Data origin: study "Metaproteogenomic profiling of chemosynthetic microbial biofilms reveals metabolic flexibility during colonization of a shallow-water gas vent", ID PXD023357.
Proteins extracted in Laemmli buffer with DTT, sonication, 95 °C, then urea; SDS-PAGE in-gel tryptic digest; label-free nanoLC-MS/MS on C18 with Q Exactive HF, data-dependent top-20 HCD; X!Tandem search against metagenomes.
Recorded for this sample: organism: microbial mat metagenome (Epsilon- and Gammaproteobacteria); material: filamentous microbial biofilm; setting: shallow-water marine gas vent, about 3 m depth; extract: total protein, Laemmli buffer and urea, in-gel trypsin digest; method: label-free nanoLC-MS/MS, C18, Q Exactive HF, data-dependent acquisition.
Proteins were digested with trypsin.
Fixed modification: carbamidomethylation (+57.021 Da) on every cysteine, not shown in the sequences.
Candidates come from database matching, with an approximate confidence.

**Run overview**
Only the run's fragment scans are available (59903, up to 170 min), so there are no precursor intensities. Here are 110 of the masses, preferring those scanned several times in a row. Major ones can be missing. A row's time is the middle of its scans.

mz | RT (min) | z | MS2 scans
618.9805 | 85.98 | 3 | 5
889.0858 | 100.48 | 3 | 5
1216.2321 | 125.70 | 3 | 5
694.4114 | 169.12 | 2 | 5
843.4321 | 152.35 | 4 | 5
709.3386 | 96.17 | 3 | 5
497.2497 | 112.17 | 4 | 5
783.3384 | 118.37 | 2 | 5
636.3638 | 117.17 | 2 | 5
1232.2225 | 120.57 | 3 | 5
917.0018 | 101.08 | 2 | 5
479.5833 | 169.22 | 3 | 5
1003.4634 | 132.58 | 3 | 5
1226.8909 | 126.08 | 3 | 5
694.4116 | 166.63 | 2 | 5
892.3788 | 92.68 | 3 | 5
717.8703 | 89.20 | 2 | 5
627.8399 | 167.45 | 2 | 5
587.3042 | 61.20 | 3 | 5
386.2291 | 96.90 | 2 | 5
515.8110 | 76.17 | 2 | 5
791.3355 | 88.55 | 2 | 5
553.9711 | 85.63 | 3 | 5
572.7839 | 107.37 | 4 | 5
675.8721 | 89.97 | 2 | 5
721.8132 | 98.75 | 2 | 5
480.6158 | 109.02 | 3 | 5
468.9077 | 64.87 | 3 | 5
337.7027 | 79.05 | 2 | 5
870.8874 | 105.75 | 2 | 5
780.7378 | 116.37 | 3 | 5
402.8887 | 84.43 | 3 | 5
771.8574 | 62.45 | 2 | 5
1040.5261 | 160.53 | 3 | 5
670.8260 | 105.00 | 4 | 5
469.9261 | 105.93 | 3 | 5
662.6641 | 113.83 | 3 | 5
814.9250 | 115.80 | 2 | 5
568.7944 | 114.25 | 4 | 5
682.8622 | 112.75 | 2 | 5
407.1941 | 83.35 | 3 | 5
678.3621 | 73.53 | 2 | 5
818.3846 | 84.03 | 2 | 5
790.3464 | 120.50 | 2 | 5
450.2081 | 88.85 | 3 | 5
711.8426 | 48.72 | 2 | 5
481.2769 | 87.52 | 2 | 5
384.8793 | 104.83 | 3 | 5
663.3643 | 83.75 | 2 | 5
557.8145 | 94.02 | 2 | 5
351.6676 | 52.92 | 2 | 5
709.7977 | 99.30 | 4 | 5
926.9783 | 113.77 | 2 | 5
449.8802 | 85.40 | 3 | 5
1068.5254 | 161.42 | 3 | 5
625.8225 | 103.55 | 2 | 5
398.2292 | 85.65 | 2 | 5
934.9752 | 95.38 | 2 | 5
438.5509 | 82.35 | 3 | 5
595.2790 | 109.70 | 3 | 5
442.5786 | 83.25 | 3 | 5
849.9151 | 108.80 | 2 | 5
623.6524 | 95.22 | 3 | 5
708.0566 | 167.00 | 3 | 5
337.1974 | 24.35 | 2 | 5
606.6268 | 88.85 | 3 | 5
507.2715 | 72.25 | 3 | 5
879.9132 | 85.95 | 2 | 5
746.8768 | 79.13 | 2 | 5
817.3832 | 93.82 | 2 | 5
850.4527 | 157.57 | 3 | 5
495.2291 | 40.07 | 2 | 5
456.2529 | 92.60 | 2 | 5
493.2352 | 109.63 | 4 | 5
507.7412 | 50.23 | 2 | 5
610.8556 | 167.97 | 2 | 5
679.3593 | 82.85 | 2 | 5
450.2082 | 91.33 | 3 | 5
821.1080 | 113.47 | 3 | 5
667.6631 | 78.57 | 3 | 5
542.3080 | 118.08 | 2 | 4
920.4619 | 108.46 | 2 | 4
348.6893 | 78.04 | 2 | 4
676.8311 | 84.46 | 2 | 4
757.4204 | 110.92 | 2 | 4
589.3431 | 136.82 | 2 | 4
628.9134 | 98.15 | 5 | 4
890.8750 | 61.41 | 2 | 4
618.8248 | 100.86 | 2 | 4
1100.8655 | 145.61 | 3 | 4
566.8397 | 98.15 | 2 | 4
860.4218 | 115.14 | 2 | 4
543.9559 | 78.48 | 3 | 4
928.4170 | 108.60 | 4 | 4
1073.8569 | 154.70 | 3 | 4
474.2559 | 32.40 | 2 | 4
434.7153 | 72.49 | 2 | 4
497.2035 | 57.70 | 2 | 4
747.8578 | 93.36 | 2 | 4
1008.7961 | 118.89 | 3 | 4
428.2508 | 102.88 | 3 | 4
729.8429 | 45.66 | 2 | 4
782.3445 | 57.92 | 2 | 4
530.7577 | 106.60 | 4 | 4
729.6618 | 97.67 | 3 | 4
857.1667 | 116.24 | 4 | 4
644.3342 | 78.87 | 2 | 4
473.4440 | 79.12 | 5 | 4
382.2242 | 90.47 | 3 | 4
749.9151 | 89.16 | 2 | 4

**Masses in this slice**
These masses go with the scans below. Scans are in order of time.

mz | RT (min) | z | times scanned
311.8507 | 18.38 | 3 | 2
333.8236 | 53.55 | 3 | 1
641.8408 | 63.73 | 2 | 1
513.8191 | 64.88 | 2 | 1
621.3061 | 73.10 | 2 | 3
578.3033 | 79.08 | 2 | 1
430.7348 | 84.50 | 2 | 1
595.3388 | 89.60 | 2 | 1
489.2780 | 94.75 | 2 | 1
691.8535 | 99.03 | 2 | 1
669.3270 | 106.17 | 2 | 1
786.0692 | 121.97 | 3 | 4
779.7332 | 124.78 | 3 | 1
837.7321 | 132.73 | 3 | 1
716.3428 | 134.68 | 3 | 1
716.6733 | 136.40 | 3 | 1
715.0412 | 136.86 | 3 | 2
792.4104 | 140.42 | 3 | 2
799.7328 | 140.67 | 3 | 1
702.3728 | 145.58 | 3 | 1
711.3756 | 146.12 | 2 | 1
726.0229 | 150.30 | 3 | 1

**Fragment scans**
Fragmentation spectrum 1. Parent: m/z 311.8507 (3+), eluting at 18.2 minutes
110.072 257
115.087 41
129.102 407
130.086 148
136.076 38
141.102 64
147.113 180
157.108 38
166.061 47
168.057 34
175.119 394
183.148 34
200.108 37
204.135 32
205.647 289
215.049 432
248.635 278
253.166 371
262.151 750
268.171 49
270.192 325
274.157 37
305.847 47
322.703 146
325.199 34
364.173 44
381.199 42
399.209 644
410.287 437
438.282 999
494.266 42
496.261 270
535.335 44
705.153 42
Explained peaks:
  175.119 y1 +R
  262.151 y2 +S
  399.209 y3 +H
  200.108 y3(2+)
  496.261 y4 +P
  248.635 y4(2+)
  274.157 y7(3+) +RPA
  270.192 b2 +LR
  438.282 b4 +PA
  535.335 b5 +P
  268.171 b5(2+)
  157.108 y1-H2O
  381.199 y3-H2O
  253.166 b2-NH3
  410.287 a4
  305.847 precursor-H2O(3+)
  325.199 internal RPA
  110.072 imm H
Interpretation: LRPAPHSR 99%

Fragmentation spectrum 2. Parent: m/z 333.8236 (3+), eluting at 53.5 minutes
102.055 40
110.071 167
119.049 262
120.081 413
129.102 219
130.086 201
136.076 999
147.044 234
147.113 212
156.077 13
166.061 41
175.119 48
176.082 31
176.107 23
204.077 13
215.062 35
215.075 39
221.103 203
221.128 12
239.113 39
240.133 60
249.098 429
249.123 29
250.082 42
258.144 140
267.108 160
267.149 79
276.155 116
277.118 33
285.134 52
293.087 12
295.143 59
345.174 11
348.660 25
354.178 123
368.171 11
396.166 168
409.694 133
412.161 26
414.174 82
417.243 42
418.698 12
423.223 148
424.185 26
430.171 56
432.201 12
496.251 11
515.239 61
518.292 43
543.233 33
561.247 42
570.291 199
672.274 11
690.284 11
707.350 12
Explained peaks:
  147.113 y1 +K
  276.155 y2 +E
  423.223 y3 +F
  570.291 y4 +F
  707.350 y5 +H
  354.178 y5(2+)
  418.698 y6(2+) +E
  430.171 b3 +YEH
  129.102 y1-H2O
  130.086 y1-NH3
  258.144 y2-H2O
  345.174 y5-H2O(2+)
  409.694 y6-H2O(2+)
  412.161 b3-H2O
  239.113 internal EH-CO
  249.098 internal EH-H2O
  249.123 internal FE-CO
  267.108 internal EH
  267.149 internal FF-CO
  277.118 internal FE
  285.134 internal HF
  295.143 internal FF
  396.166 internal EHF-H2O
  414.174 internal EHF
  424.185 internal FFE
  432.201 internal HFF
  561.247 internal EHFF
  102.055 imm E
  110.071 imm H
  120.081 imm F
  136.076 imm Y
Interpretation: YEHFFEK 99%

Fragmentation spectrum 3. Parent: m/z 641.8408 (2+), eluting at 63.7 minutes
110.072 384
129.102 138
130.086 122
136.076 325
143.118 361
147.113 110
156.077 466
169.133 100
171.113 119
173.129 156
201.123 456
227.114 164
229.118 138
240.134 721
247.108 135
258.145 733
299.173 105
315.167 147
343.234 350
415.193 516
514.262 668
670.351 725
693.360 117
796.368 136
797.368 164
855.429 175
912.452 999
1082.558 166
Explained peaks:
  156.077 y1 +H
  227.114 y2 +A
  415.193 y4 +TS
  514.262 y5 +V
  855.429 y9
  912.452 y10 +G
  1082.558 y12 +GL
  201.123 b2 +IS
  258.145 b3 +G
  670.351 b8
  240.134 b3-H2O
  173.129 a2
  143.118 internal GL-CO
  171.113 internal GL
  315.167 internal SGLG
  110.072 imm H
Interpretation: ISGLGGQGVVTSAH 99%

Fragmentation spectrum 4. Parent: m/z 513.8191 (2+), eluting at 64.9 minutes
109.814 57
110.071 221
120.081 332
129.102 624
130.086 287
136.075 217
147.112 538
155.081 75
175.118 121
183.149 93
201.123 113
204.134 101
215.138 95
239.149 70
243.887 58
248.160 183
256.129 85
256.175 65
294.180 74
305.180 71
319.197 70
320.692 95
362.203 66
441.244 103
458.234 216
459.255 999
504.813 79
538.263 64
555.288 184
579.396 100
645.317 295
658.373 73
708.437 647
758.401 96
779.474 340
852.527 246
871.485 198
Explained peaks:
  147.112 y1 +K
  248.160 y2 +T
  319.197 y3 +A
  658.373 y6 +PLE
  256.175 b2 +VR
  579.396 b5 +LPL
  708.437 b6 +E
  779.474 b7 +A
  129.102 y1-H2O
  130.086 y1-NH3
  239.149 b2-NH3
  504.813 precursor-H2O(2+)
Interpretation: VRLPLEATK 99%

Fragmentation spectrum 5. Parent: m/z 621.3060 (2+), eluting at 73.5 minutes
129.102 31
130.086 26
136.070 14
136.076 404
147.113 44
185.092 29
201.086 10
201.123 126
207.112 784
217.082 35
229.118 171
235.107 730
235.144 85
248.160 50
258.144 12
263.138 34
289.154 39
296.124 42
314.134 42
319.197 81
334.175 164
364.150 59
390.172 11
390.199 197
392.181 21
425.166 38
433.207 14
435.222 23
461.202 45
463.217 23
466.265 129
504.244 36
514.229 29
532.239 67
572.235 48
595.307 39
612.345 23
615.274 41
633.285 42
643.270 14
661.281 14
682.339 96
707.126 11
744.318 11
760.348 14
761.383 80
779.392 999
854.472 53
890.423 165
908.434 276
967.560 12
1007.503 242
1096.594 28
Explained peaks:
  147.113 y1 +K
  248.160 y2 +T
  319.197 y3 +A
  466.265 y4 +F
  595.307 y5 +E
  682.339 y6 +S
  779.392 y7 +P
  390.199 y7(2+)
  1007.503 y9 +ID
  235.107 b2 +AY
  463.217 b4 +ID
  129.102 y1-H2O
  130.086 y1-NH3
  289.154 y5-H2O(2+)
  761.383 y7-H2O
  207.112 a2
  435.222 a4
  185.092 internal PS
  201.123 internal ID-CO
  217.082 internal SE
  229.118 internal ID
  296.124 internal PSE-H2O
  314.134 internal PSE
  364.150 internal SEF
  392.181 internal YID
  461.202 internal PSEF
  532.239 internal PSEFA
  633.285 internal PSEFAT
  136.076 imm Y
Interpretation: AYIDPSEFATK 99%

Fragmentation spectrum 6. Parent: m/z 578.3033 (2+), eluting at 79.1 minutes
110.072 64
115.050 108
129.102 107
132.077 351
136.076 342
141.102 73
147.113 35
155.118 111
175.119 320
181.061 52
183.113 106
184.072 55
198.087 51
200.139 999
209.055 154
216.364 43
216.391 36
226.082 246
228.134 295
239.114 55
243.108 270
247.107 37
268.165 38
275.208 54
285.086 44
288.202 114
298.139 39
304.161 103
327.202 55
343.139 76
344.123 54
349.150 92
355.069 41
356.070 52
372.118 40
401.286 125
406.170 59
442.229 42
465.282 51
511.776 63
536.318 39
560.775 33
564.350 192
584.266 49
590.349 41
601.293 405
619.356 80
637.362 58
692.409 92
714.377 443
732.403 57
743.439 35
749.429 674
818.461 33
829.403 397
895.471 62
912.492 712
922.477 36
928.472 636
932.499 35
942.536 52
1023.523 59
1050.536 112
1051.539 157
Explained peaks:
  175.119 y1 +R
  304.161 y2 +E
  601.293 y5 +PAE
  714.377 y6 +L
  829.403 y7 +D
  928.472 y8 +V
  228.134 b2 +NI
  327.202 b3 +V
  442.229 b4 +D
  584.266 y5-NH3
  200.139 a2
  298.139 internal PAE
Interpretation: NIVDLPAEER 95%

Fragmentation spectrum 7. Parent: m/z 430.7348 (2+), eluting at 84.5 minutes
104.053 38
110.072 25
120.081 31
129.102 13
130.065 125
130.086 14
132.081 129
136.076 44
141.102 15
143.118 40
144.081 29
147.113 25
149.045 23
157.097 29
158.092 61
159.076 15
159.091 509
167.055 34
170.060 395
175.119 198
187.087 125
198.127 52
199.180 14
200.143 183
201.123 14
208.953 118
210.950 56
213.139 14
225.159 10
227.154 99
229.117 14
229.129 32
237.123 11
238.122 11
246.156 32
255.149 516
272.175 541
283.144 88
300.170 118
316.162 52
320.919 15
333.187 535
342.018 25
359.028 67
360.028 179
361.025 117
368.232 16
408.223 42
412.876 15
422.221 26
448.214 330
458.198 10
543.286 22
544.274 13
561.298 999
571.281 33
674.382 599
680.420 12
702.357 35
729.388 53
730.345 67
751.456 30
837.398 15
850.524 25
Explained peaks:
  175.119 y1 +R
  246.156 y2 +A
  333.187 y3 +S
  448.214 y4 +D
  561.298 y5 +I
  674.382 y6 +L
  300.170 b2 +WL
  158.092 y1-NH3
  229.129 y2-NH3
  316.162 y3-NH3
  543.286 y5-H2O
  544.274 y5-NH3
  272.175 a2
  422.221 precursor-NH3(2+)
  159.076 internal SA
  201.123 internal ID-CO
  229.117 internal ID
  159.091 imm W
Interpretation: WLIDSAR 98%

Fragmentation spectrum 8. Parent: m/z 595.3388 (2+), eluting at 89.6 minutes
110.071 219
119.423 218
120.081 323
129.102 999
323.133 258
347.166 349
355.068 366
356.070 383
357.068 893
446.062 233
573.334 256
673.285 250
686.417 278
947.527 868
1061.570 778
Explained peaks:
  347.166 y3 +GDR
  573.334 y5 +LI
  686.417 y6 +L
  947.527 y8 +FN
  1061.570 y9 +N
  120.081 imm F
Interpretation: KNFNLLIGDR 99%

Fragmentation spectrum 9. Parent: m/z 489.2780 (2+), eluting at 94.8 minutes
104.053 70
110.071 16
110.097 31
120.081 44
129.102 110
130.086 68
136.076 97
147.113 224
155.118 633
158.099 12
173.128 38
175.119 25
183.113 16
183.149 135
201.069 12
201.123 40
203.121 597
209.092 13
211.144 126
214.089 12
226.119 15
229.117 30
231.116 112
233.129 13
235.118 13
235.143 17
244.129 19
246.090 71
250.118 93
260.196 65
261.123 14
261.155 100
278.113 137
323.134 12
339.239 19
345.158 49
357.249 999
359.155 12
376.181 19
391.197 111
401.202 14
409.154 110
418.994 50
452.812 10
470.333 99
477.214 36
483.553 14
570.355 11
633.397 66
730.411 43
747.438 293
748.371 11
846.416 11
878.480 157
Explained peaks:
  147.113 y1 +K
  260.196 y2 +I
  357.249 y3 +P
  470.333 y4 +I
  633.397 y5 +Y
  747.438 y6 +N
  878.480 y7 +M
  231.116 b2 +VM
  345.158 b3 +N
  129.102 y1-H2O
  130.086 y1-NH3
  339.239 y3-H2O
  730.411 y6-NH3
  203.121 a2
  183.149 internal IP-CO
  211.144 internal IP
  246.090 internal MN
  250.118 internal NY-CO
  278.113 internal NY
  391.197 internal NYI
  409.154 internal MNY
  104.053 imm M
  136.076 imm Y
Interpretation: VMNYIPIK 99%

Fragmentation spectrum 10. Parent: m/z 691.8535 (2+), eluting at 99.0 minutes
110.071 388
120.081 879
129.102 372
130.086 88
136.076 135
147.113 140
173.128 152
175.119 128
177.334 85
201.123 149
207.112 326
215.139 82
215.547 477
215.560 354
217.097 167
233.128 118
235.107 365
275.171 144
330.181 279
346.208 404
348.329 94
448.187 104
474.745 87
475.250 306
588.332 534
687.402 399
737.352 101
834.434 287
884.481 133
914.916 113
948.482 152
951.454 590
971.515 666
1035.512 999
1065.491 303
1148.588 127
Explained peaks:
  147.113 y1 +K
  275.171 y3 +GA
  346.208 y4 +A
  475.250 y5 +E
  588.332 y6 +I
  687.402 y7 +V
  834.434 y8 +M(ox)
  948.482 y9 +N
  474.745 y9(2+)
  1035.512 y10 +S
  1148.588 y11 +I
  235.107 b2 +FS
  129.102 y1-H2O
  130.086 y1-NH3
  201.123 y2-NH3
  884.481 y9-CH4SO
  971.515 y10-CH4SO
  217.097 b2-H2O
  330.181 b3-H2O
  207.112 a2
  448.187 internal SNM(ox)V
  120.081 imm F
Interpretation: FSISNM(ox)VIEAGAK 99%

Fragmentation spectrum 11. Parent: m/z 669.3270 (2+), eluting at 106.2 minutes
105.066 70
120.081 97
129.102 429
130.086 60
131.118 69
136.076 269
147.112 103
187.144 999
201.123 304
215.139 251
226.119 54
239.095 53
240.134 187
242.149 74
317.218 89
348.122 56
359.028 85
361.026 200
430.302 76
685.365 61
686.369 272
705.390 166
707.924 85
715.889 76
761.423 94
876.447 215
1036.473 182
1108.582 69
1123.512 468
Explained peaks:
  147.112 y1 +K
  317.218 y3 +GL
  430.302 y4 +L
  761.423 y7 +AME
  876.447 y8 +D
  1036.473 y9 +C
  1123.512 y10 +S
  215.139 b2 +TL
  129.102 y1-H2O
  130.086 y1-NH3
  187.144 a2
  201.123 internal LS
Interpretation: TLSCDAMELGLK 98%

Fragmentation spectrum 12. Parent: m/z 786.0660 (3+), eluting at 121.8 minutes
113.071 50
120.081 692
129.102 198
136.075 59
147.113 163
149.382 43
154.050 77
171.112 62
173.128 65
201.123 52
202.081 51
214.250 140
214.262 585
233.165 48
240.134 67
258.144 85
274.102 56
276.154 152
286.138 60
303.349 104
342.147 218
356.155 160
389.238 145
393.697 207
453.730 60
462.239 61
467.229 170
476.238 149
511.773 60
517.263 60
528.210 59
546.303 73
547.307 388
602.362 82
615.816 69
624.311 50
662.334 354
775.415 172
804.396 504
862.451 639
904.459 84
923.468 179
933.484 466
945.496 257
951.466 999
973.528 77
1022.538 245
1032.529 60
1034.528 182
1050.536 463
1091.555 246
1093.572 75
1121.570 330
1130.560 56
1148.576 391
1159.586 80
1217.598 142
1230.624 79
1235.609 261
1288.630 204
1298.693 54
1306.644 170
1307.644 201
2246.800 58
Explained peaks:
  147.113 y1 +K
  276.154 y2 +E
  389.238 y3 +I
  547.307 y5 +SA
  662.334 y6 +D
  775.415 y7 +L
  862.451 y8 +S
  933.484 y9 +A
  1034.528 y10 +T
  1091.555 y11 +G
  1148.576 y12 +G
  1235.609 y13 +S
  1306.644 y14 +A
  546.303 b4
  804.396 b7 +GNS
  951.466 b8 +F
  476.238 b8(2+)
  1050.536 b9 +V
  1121.570 b10 +A
  129.102 y1-H2O
  258.144 y2-H2O
  1130.560 y12-H2O
  1217.598 y13-H2O
  1288.630 y14-H2O
  393.697 b7-H2O(2+)
  467.229 b8-H2O(2+)
  1032.529 b9-H2O
  624.311 b12-H2O(2+)
  923.468 a8
  1022.538 a9
  1093.572 a10
  171.112 internal LG
  173.128 internal SL-CO
  201.123 internal SL
  202.081 internal NS
  274.102 internal DSA
  120.081 imm F
  1307.644 y14+i
Interpretation: ERFLGNSFVASGGTASLDSAIEK 99%

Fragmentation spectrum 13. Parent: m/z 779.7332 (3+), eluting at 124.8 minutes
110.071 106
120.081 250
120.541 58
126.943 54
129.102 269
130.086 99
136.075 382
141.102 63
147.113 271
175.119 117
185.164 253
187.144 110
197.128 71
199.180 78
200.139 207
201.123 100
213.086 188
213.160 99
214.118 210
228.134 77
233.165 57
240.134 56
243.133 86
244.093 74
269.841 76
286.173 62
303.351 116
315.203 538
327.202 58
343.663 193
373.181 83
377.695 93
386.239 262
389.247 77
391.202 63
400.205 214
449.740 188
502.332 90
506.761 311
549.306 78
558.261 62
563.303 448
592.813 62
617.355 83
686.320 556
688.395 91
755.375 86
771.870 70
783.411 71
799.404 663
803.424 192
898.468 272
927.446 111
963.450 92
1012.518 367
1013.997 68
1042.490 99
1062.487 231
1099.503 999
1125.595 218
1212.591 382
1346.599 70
Explained peaks:
  147.113 y1 +K
  315.203 y3 +PA
  386.239 y4 +A
  549.306 y5 +Y
  783.411 y7 +AY
  927.446 y9 +GS
  1042.490 y10 +D
  1099.503 y11 +G
  1212.591 y12 +L
  373.181 b3 +TRN(deam)
  558.261 b6 +GGA
  686.320 b7 +Q
  343.663 b7(2+)
  799.404 b8 +I
  400.205 b8(2+)
  898.468 b9 +V
  449.740 b9(2+)
  1012.518 b10 +N
  506.761 b10(2+)
  1125.595 b11 +L
  563.303 b11(2+)
  129.102 y1-H2O
  130.086 y1-NH3
  200.139 y2-H2O
  201.123 y2-NH3
  391.202 b8-H2O(2+)
  185.164 internal IV-CO
  213.160 internal IV
  214.118 internal VN
  228.134 internal NL
  240.134 internal APA
  327.202 internal IVN
  136.075 imm Y
Interpretation: TRN(deam)GGAQIVNLLGDGSAYYAPAK 95%

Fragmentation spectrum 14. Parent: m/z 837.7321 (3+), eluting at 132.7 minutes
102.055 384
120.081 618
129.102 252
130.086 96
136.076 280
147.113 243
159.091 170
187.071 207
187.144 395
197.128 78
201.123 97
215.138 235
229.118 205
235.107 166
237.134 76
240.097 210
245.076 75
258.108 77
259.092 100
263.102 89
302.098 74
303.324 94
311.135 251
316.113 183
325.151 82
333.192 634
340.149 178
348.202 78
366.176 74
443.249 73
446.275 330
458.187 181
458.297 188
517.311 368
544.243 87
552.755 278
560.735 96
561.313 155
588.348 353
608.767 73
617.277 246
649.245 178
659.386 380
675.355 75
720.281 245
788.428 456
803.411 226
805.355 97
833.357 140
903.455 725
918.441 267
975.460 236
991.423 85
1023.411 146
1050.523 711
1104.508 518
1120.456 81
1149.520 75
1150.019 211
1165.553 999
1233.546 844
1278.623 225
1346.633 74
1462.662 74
Explained peaks:
  147.113 y1 +K
  333.192 y2 +W
  446.275 y3 +L
  517.311 y4 +A
  588.348 y5 +A
  659.386 y6 +A
  788.428 y7 +E
  903.455 y8 +D
  1050.523 y9 +F
  1165.553 y10 +D
  1278.623 y11 +I
  348.202 b3 +IPH
  561.313 b5 +VN
  675.355 b6 +N
  803.411 b7 +Q
  918.441 b8 +D
  975.460 b9 +G
  1104.508 b10 +E
  552.755 b10(2+)
  1233.546 b11 +E
  617.277 b11(2+)
  1346.633 b12 +I
  129.102 y1-H2O
  130.086 y1-NH3
  544.243 b10-NH3(2+)
  608.767 b11-NH3(2+)
  187.071 internal GE
  201.123 internal ID-CO
  229.118 internal ID
  235.107 internal DF-CO
  237.134 internal HV
  245.076 internal DE
  259.092 internal EE
  263.102 internal DF
  302.098 internal DGE
  316.113 internal GEE
  102.055 imm E
  120.081 imm F
  159.091 imm W
Interpretation: IPHVNNQDGEEIDFDEAAALWK 99%

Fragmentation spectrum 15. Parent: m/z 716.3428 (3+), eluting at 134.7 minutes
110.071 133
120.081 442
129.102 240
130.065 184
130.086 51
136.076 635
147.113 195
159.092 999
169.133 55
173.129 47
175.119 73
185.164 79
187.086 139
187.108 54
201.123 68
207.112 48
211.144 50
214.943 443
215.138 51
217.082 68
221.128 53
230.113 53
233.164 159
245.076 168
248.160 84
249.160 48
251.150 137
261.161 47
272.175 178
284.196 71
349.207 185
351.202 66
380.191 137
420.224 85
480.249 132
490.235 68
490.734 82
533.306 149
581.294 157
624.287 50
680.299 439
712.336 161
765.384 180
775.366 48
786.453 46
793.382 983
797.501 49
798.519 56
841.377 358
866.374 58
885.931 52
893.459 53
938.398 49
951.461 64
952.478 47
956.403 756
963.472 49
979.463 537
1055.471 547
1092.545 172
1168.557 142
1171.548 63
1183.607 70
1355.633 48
Explained peaks:
  147.113 y1 +K
  248.160 y2 +T
  349.207 y3 +T
  480.249 y4 +M
  581.294 y5 +T
  712.336 y6 +M
  841.377 y7 +E
  956.403 y8 +D
  1055.471 y9 +V
  1168.557 y10 +L
  251.150 b2 +IH
  380.191 b3 +E
  680.299 b6 +ENG
  793.382 b7 +I
  979.463 b8 +W
  490.235 b8(2+)
  1092.545 b9 +L
  129.102 y1-H2O
  130.086 y1-NH3
  938.398 y8-H2O
  775.366 b7-H2O
  765.384 a7
  951.461 a8
  217.082 internal DE-CO
  245.076 internal DE
  110.071 imm H
  159.092 imm W
  490.734 b8(2+)+i
Interpretation: IHEENGIWLVDEMTMTTK 99%

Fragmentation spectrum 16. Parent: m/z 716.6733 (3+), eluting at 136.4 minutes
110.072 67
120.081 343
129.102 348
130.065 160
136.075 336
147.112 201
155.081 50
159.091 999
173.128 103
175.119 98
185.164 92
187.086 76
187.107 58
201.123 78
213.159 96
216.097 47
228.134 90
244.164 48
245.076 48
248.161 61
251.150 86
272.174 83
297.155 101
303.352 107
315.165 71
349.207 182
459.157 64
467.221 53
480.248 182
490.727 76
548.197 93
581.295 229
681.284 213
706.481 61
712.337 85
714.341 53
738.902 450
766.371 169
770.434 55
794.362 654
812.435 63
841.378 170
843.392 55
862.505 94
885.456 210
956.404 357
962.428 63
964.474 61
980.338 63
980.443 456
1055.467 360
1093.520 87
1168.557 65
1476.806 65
Relative to scan 15, the neutral mass is about 0.99 Da heavier. Recurring here: scan 15's y3, y4, y5, y6, y7, y8, y9 and y10. Shifted by that mass, divided by the ion's charge: that scan's b6 to 681.284, b7 to 794.362, b8 to 980.443, b8(2+) to 490.727, b9 to 1093.520.
Explained peaks:
  147.112 y1 +K
  248.161 y2 +T
  349.207 y3 +T
  480.248 y4 +M
  581.295 y5 +T
  712.337 y6 +M
  841.378 y7 +E
  956.404 y8 +D
  1055.467 y9 +V
  1168.557 y10 +L
  251.150 b2 +IH
  681.284 b6
  794.362 b7 +I
  980.443 b8 +W
  490.727 b8(2+)
  1093.520 b9 +L
  129.102 y1-H2O
  962.428 b8-H2O
  766.371 a7
  185.164 internal LV-CO
  213.159 internal LV
  245.076 internal EN(deam)
  110.072 imm H
  159.091 imm W
Interpretation: IHEEN(deam)GIWLVDEMTMTTK 95%

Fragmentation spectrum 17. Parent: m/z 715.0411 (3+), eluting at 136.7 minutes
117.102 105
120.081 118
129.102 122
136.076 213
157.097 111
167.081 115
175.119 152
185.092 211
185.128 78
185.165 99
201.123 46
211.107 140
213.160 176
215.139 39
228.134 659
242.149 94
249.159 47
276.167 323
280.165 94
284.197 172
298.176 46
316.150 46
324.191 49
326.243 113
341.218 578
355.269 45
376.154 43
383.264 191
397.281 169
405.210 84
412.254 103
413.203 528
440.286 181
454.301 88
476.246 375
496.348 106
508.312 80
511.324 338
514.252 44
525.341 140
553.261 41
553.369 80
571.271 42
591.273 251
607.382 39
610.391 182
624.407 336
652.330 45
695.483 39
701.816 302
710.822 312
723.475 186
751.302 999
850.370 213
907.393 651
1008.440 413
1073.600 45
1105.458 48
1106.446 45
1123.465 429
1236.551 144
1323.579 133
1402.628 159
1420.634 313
Explained peaks: no assignments
Interpretation: unassigned

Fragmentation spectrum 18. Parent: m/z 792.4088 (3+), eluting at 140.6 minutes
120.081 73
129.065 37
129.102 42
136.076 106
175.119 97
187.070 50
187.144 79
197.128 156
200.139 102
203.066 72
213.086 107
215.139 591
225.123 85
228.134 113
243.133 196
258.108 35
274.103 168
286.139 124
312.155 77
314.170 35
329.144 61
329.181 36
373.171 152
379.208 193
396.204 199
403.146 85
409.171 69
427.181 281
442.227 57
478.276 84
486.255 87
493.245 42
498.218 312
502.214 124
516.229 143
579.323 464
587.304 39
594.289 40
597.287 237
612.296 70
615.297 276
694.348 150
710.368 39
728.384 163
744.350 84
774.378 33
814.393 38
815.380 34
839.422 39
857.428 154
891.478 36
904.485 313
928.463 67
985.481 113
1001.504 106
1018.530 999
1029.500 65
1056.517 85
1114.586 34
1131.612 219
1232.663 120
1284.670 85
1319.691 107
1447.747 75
Explained peaks:
  175.119 y1 +R
  379.208 y3 +GF
  478.276 y4 +V
  579.323 y5 +T
  694.348 y6 +D
  396.204 y7(2+) +P
  904.485 y8 +L
  1018.530 y9 +N
  1131.612 y10 +I
  1232.663 y11 +T
  1319.691 y12 +S
  1447.747 y14 +GA
  243.133 b2 +EI
  516.229 b5 +SDA
  615.297 b6 +V
  728.384 b7 +I
  857.428 b8 +E
  928.463 b9 +A
  985.481 b10 +G
  1056.517 b11 +A
  774.378 y7-NH3
  1001.504 y9-NH3
  1114.586 y10-NH3
  225.123 b2-H2O
  312.155 b3-H2O
  427.181 b4-H2O
  498.218 b5-H2O
  597.287 b6-H2O
  710.368 b7-H2O
  215.139 a2
  587.304 a6
  129.065 internal AG
  187.070 internal DA
  200.139 internal IN-CO
  203.066 internal SD
  213.086 internal PD
  228.134 internal IN
  258.108 internal EAG
  274.103 internal SDA
  286.139 internal DAV
  314.170 internal IEA
  329.144 internal EAGA
  329.181 internal TIN
  373.171 internal SDAV
  120.081 imm F
Interpretation: EISDAVIEAGASTINLPDTVGFR 99%

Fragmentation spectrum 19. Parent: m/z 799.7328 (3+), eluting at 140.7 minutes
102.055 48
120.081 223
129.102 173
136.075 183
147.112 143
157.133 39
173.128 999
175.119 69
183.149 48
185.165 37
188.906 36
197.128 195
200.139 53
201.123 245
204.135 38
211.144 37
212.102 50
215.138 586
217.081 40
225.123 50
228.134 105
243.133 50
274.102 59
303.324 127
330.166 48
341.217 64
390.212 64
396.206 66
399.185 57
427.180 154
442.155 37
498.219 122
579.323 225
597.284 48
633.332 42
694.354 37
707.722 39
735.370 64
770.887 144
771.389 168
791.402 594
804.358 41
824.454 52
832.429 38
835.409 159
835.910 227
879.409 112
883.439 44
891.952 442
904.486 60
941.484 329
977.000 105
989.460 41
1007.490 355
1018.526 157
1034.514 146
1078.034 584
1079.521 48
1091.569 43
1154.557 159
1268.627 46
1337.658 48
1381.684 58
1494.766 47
Relative to scan 18, this peptide measures about 21.97 Da heavier. Shared peaks include that scan's b2, y1, y5, y6, y7(2+), y8 and y9. Shifted by that mass: scan 18's b8 to 879.409.
Explained peaks:
  175.119 y1 +R
  579.323 y5
  694.354 y6 +D
  791.402 y7 +P
  396.206 y7(2+)
  904.486 y8 +L
  1018.526 y9 +N
  835.409 y16(2+)
  891.952 y17(2+) +I
  941.484 y18(2+) +V
  977.000 y19(2+) +A
  1034.514 y20(2+) +D
  1078.034 y21(2+) +S
  243.133 b2 +EI
  330.166 b3 +S
  879.409 b8
  883.439 y17-NH3(2+)
  225.123 b2-H2O
  427.180 b4-H2O
  498.219 b5-H2O
  597.284 b6-H2O
  989.460 b10-H2O
  102.055 a1
  215.138 a2
  173.128 internal IS-CO
  183.149 internal LP-CO
  200.139 internal IN-CO
  201.123 internal IS
  211.144 internal LP
  217.081 internal DT
  228.134 internal IN
  274.102 internal SDA
  341.217 internal INL
  120.081 imm F
  835.910 y16(2+)+i
Interpretation: EISDAVIEAGASTINLPDTVGFR with a sodium ion in place of a proton (+21.982 Da); the site is not settled 90%

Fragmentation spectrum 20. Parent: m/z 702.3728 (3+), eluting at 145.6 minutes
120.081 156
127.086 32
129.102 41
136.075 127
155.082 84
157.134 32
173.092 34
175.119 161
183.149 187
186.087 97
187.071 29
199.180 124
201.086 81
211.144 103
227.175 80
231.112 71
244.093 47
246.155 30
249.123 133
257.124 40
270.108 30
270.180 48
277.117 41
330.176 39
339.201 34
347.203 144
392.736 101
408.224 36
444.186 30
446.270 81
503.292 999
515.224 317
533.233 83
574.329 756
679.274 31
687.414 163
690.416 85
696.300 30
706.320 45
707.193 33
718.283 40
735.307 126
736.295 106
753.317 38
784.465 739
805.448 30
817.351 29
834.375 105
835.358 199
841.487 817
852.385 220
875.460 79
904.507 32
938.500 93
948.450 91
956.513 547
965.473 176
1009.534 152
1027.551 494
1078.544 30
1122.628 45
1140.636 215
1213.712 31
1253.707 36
Explained peaks: no assignments
Interpretation: not identified

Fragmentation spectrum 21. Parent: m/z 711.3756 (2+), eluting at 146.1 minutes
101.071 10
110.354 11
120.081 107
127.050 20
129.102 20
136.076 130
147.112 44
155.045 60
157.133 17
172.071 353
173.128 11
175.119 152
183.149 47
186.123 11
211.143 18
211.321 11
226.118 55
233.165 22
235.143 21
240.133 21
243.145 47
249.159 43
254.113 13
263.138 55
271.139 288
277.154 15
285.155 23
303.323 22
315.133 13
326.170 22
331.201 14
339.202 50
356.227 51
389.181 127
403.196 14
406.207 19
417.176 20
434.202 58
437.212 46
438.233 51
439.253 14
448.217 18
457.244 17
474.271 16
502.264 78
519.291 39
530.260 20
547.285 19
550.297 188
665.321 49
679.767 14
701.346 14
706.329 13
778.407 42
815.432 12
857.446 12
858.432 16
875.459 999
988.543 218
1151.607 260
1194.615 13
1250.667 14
Explained peaks:
  175.119 y1 +R
  437.212 y3 +FD
  550.297 y4 +L
  665.321 y5 +D
  778.407 y6 +L
  875.459 y7 +P
  438.233 y7(2+)
  988.543 y8 +L
  1151.607 y9 +Y
  1250.667 y10 +V
  172.071 b2 +GN
  271.139 b3 +V
  434.202 b4 +Y
  547.285 b5 +L
  857.446 y7-H2O
  858.432 y7-NH3
  155.045 b2-NH3
  254.113 b3-NH3
  417.176 b4-NH3
  530.260 b5-NH3
  243.145 a3
  406.207 a4
  519.291 a5
  183.149 internal LP-CO
  211.143 internal LP
  235.143 internal VY-CO
  249.159 internal YL-CO
  263.138 internal VY
  277.154 internal YL
  326.170 internal PLD
  439.253 internal LPLD
  701.346 internal PLDLFD
  120.081 imm F
  136.076 imm Y
Interpretation: GNVYLPLDLFDR 99%

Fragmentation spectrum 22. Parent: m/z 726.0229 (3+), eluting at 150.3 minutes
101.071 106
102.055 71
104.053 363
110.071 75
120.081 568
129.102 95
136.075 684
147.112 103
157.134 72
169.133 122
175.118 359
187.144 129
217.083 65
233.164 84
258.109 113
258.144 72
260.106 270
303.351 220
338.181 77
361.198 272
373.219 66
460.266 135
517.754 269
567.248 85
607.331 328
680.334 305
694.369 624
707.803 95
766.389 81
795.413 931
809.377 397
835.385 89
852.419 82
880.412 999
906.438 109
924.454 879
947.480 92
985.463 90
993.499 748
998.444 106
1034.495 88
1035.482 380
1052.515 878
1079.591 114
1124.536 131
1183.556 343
Explained peaks:
  175.118 y1 +R
  361.198 y2 +W
  460.266 y3 +V
  607.331 y4 +F
  694.369 y5 +S
  795.413 y6 +T
  924.454 y7 +E
  1052.515 y17(2+)
  906.438 y7-H2O
  1035.482 y8-H2O
  157.134 a2
  102.055 imm E
  104.053 imm M
  110.071 imm H
  120.081 imm F
Interpretation: ALHENVVDLMEETSFVWR selected as M+1 90%

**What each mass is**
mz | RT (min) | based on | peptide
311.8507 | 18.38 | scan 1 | LRPAPHSR
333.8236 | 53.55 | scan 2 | YEHFFEK
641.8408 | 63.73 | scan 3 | ISGLGGQGVVTSAH
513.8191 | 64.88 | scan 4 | VRLPLEATK
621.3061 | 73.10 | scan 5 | AYIDPSEFATK
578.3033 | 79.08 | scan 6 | NIVDLPAEER
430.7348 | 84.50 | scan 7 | WLIDSAR
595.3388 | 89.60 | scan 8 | KNFNLLIGDR
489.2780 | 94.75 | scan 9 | VMNYIPIK
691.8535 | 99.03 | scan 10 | FSISNM(ox)VIEAGAK
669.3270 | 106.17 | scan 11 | TLSCDAMELGLK
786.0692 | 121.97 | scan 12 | ERFLGNSFVASGGTASLDSAIEK
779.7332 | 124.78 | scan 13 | TRN(deam)GGAQIVNLLGDGSAYYAPAK
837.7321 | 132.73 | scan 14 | IPHVNNQDGEEIDFDEAAALWK
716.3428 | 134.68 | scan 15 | IHEENGIWLVDEMTMTTK
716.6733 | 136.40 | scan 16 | IHEEN(deam)GIWLVDEMTMTTK
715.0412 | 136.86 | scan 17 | not assigned
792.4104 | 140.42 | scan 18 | EISDAVIEAGASTINLPDTVGFR
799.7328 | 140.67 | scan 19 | EISDAVIEAGASTINLPDTVGFR with a sodium ion in place of a proton (+21.982 Da); the site is not settled
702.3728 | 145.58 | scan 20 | not assigned
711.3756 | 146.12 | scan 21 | GNVYLPLDLFDR
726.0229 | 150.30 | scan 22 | ALHENVVDLMEETSFVWR selected as M+1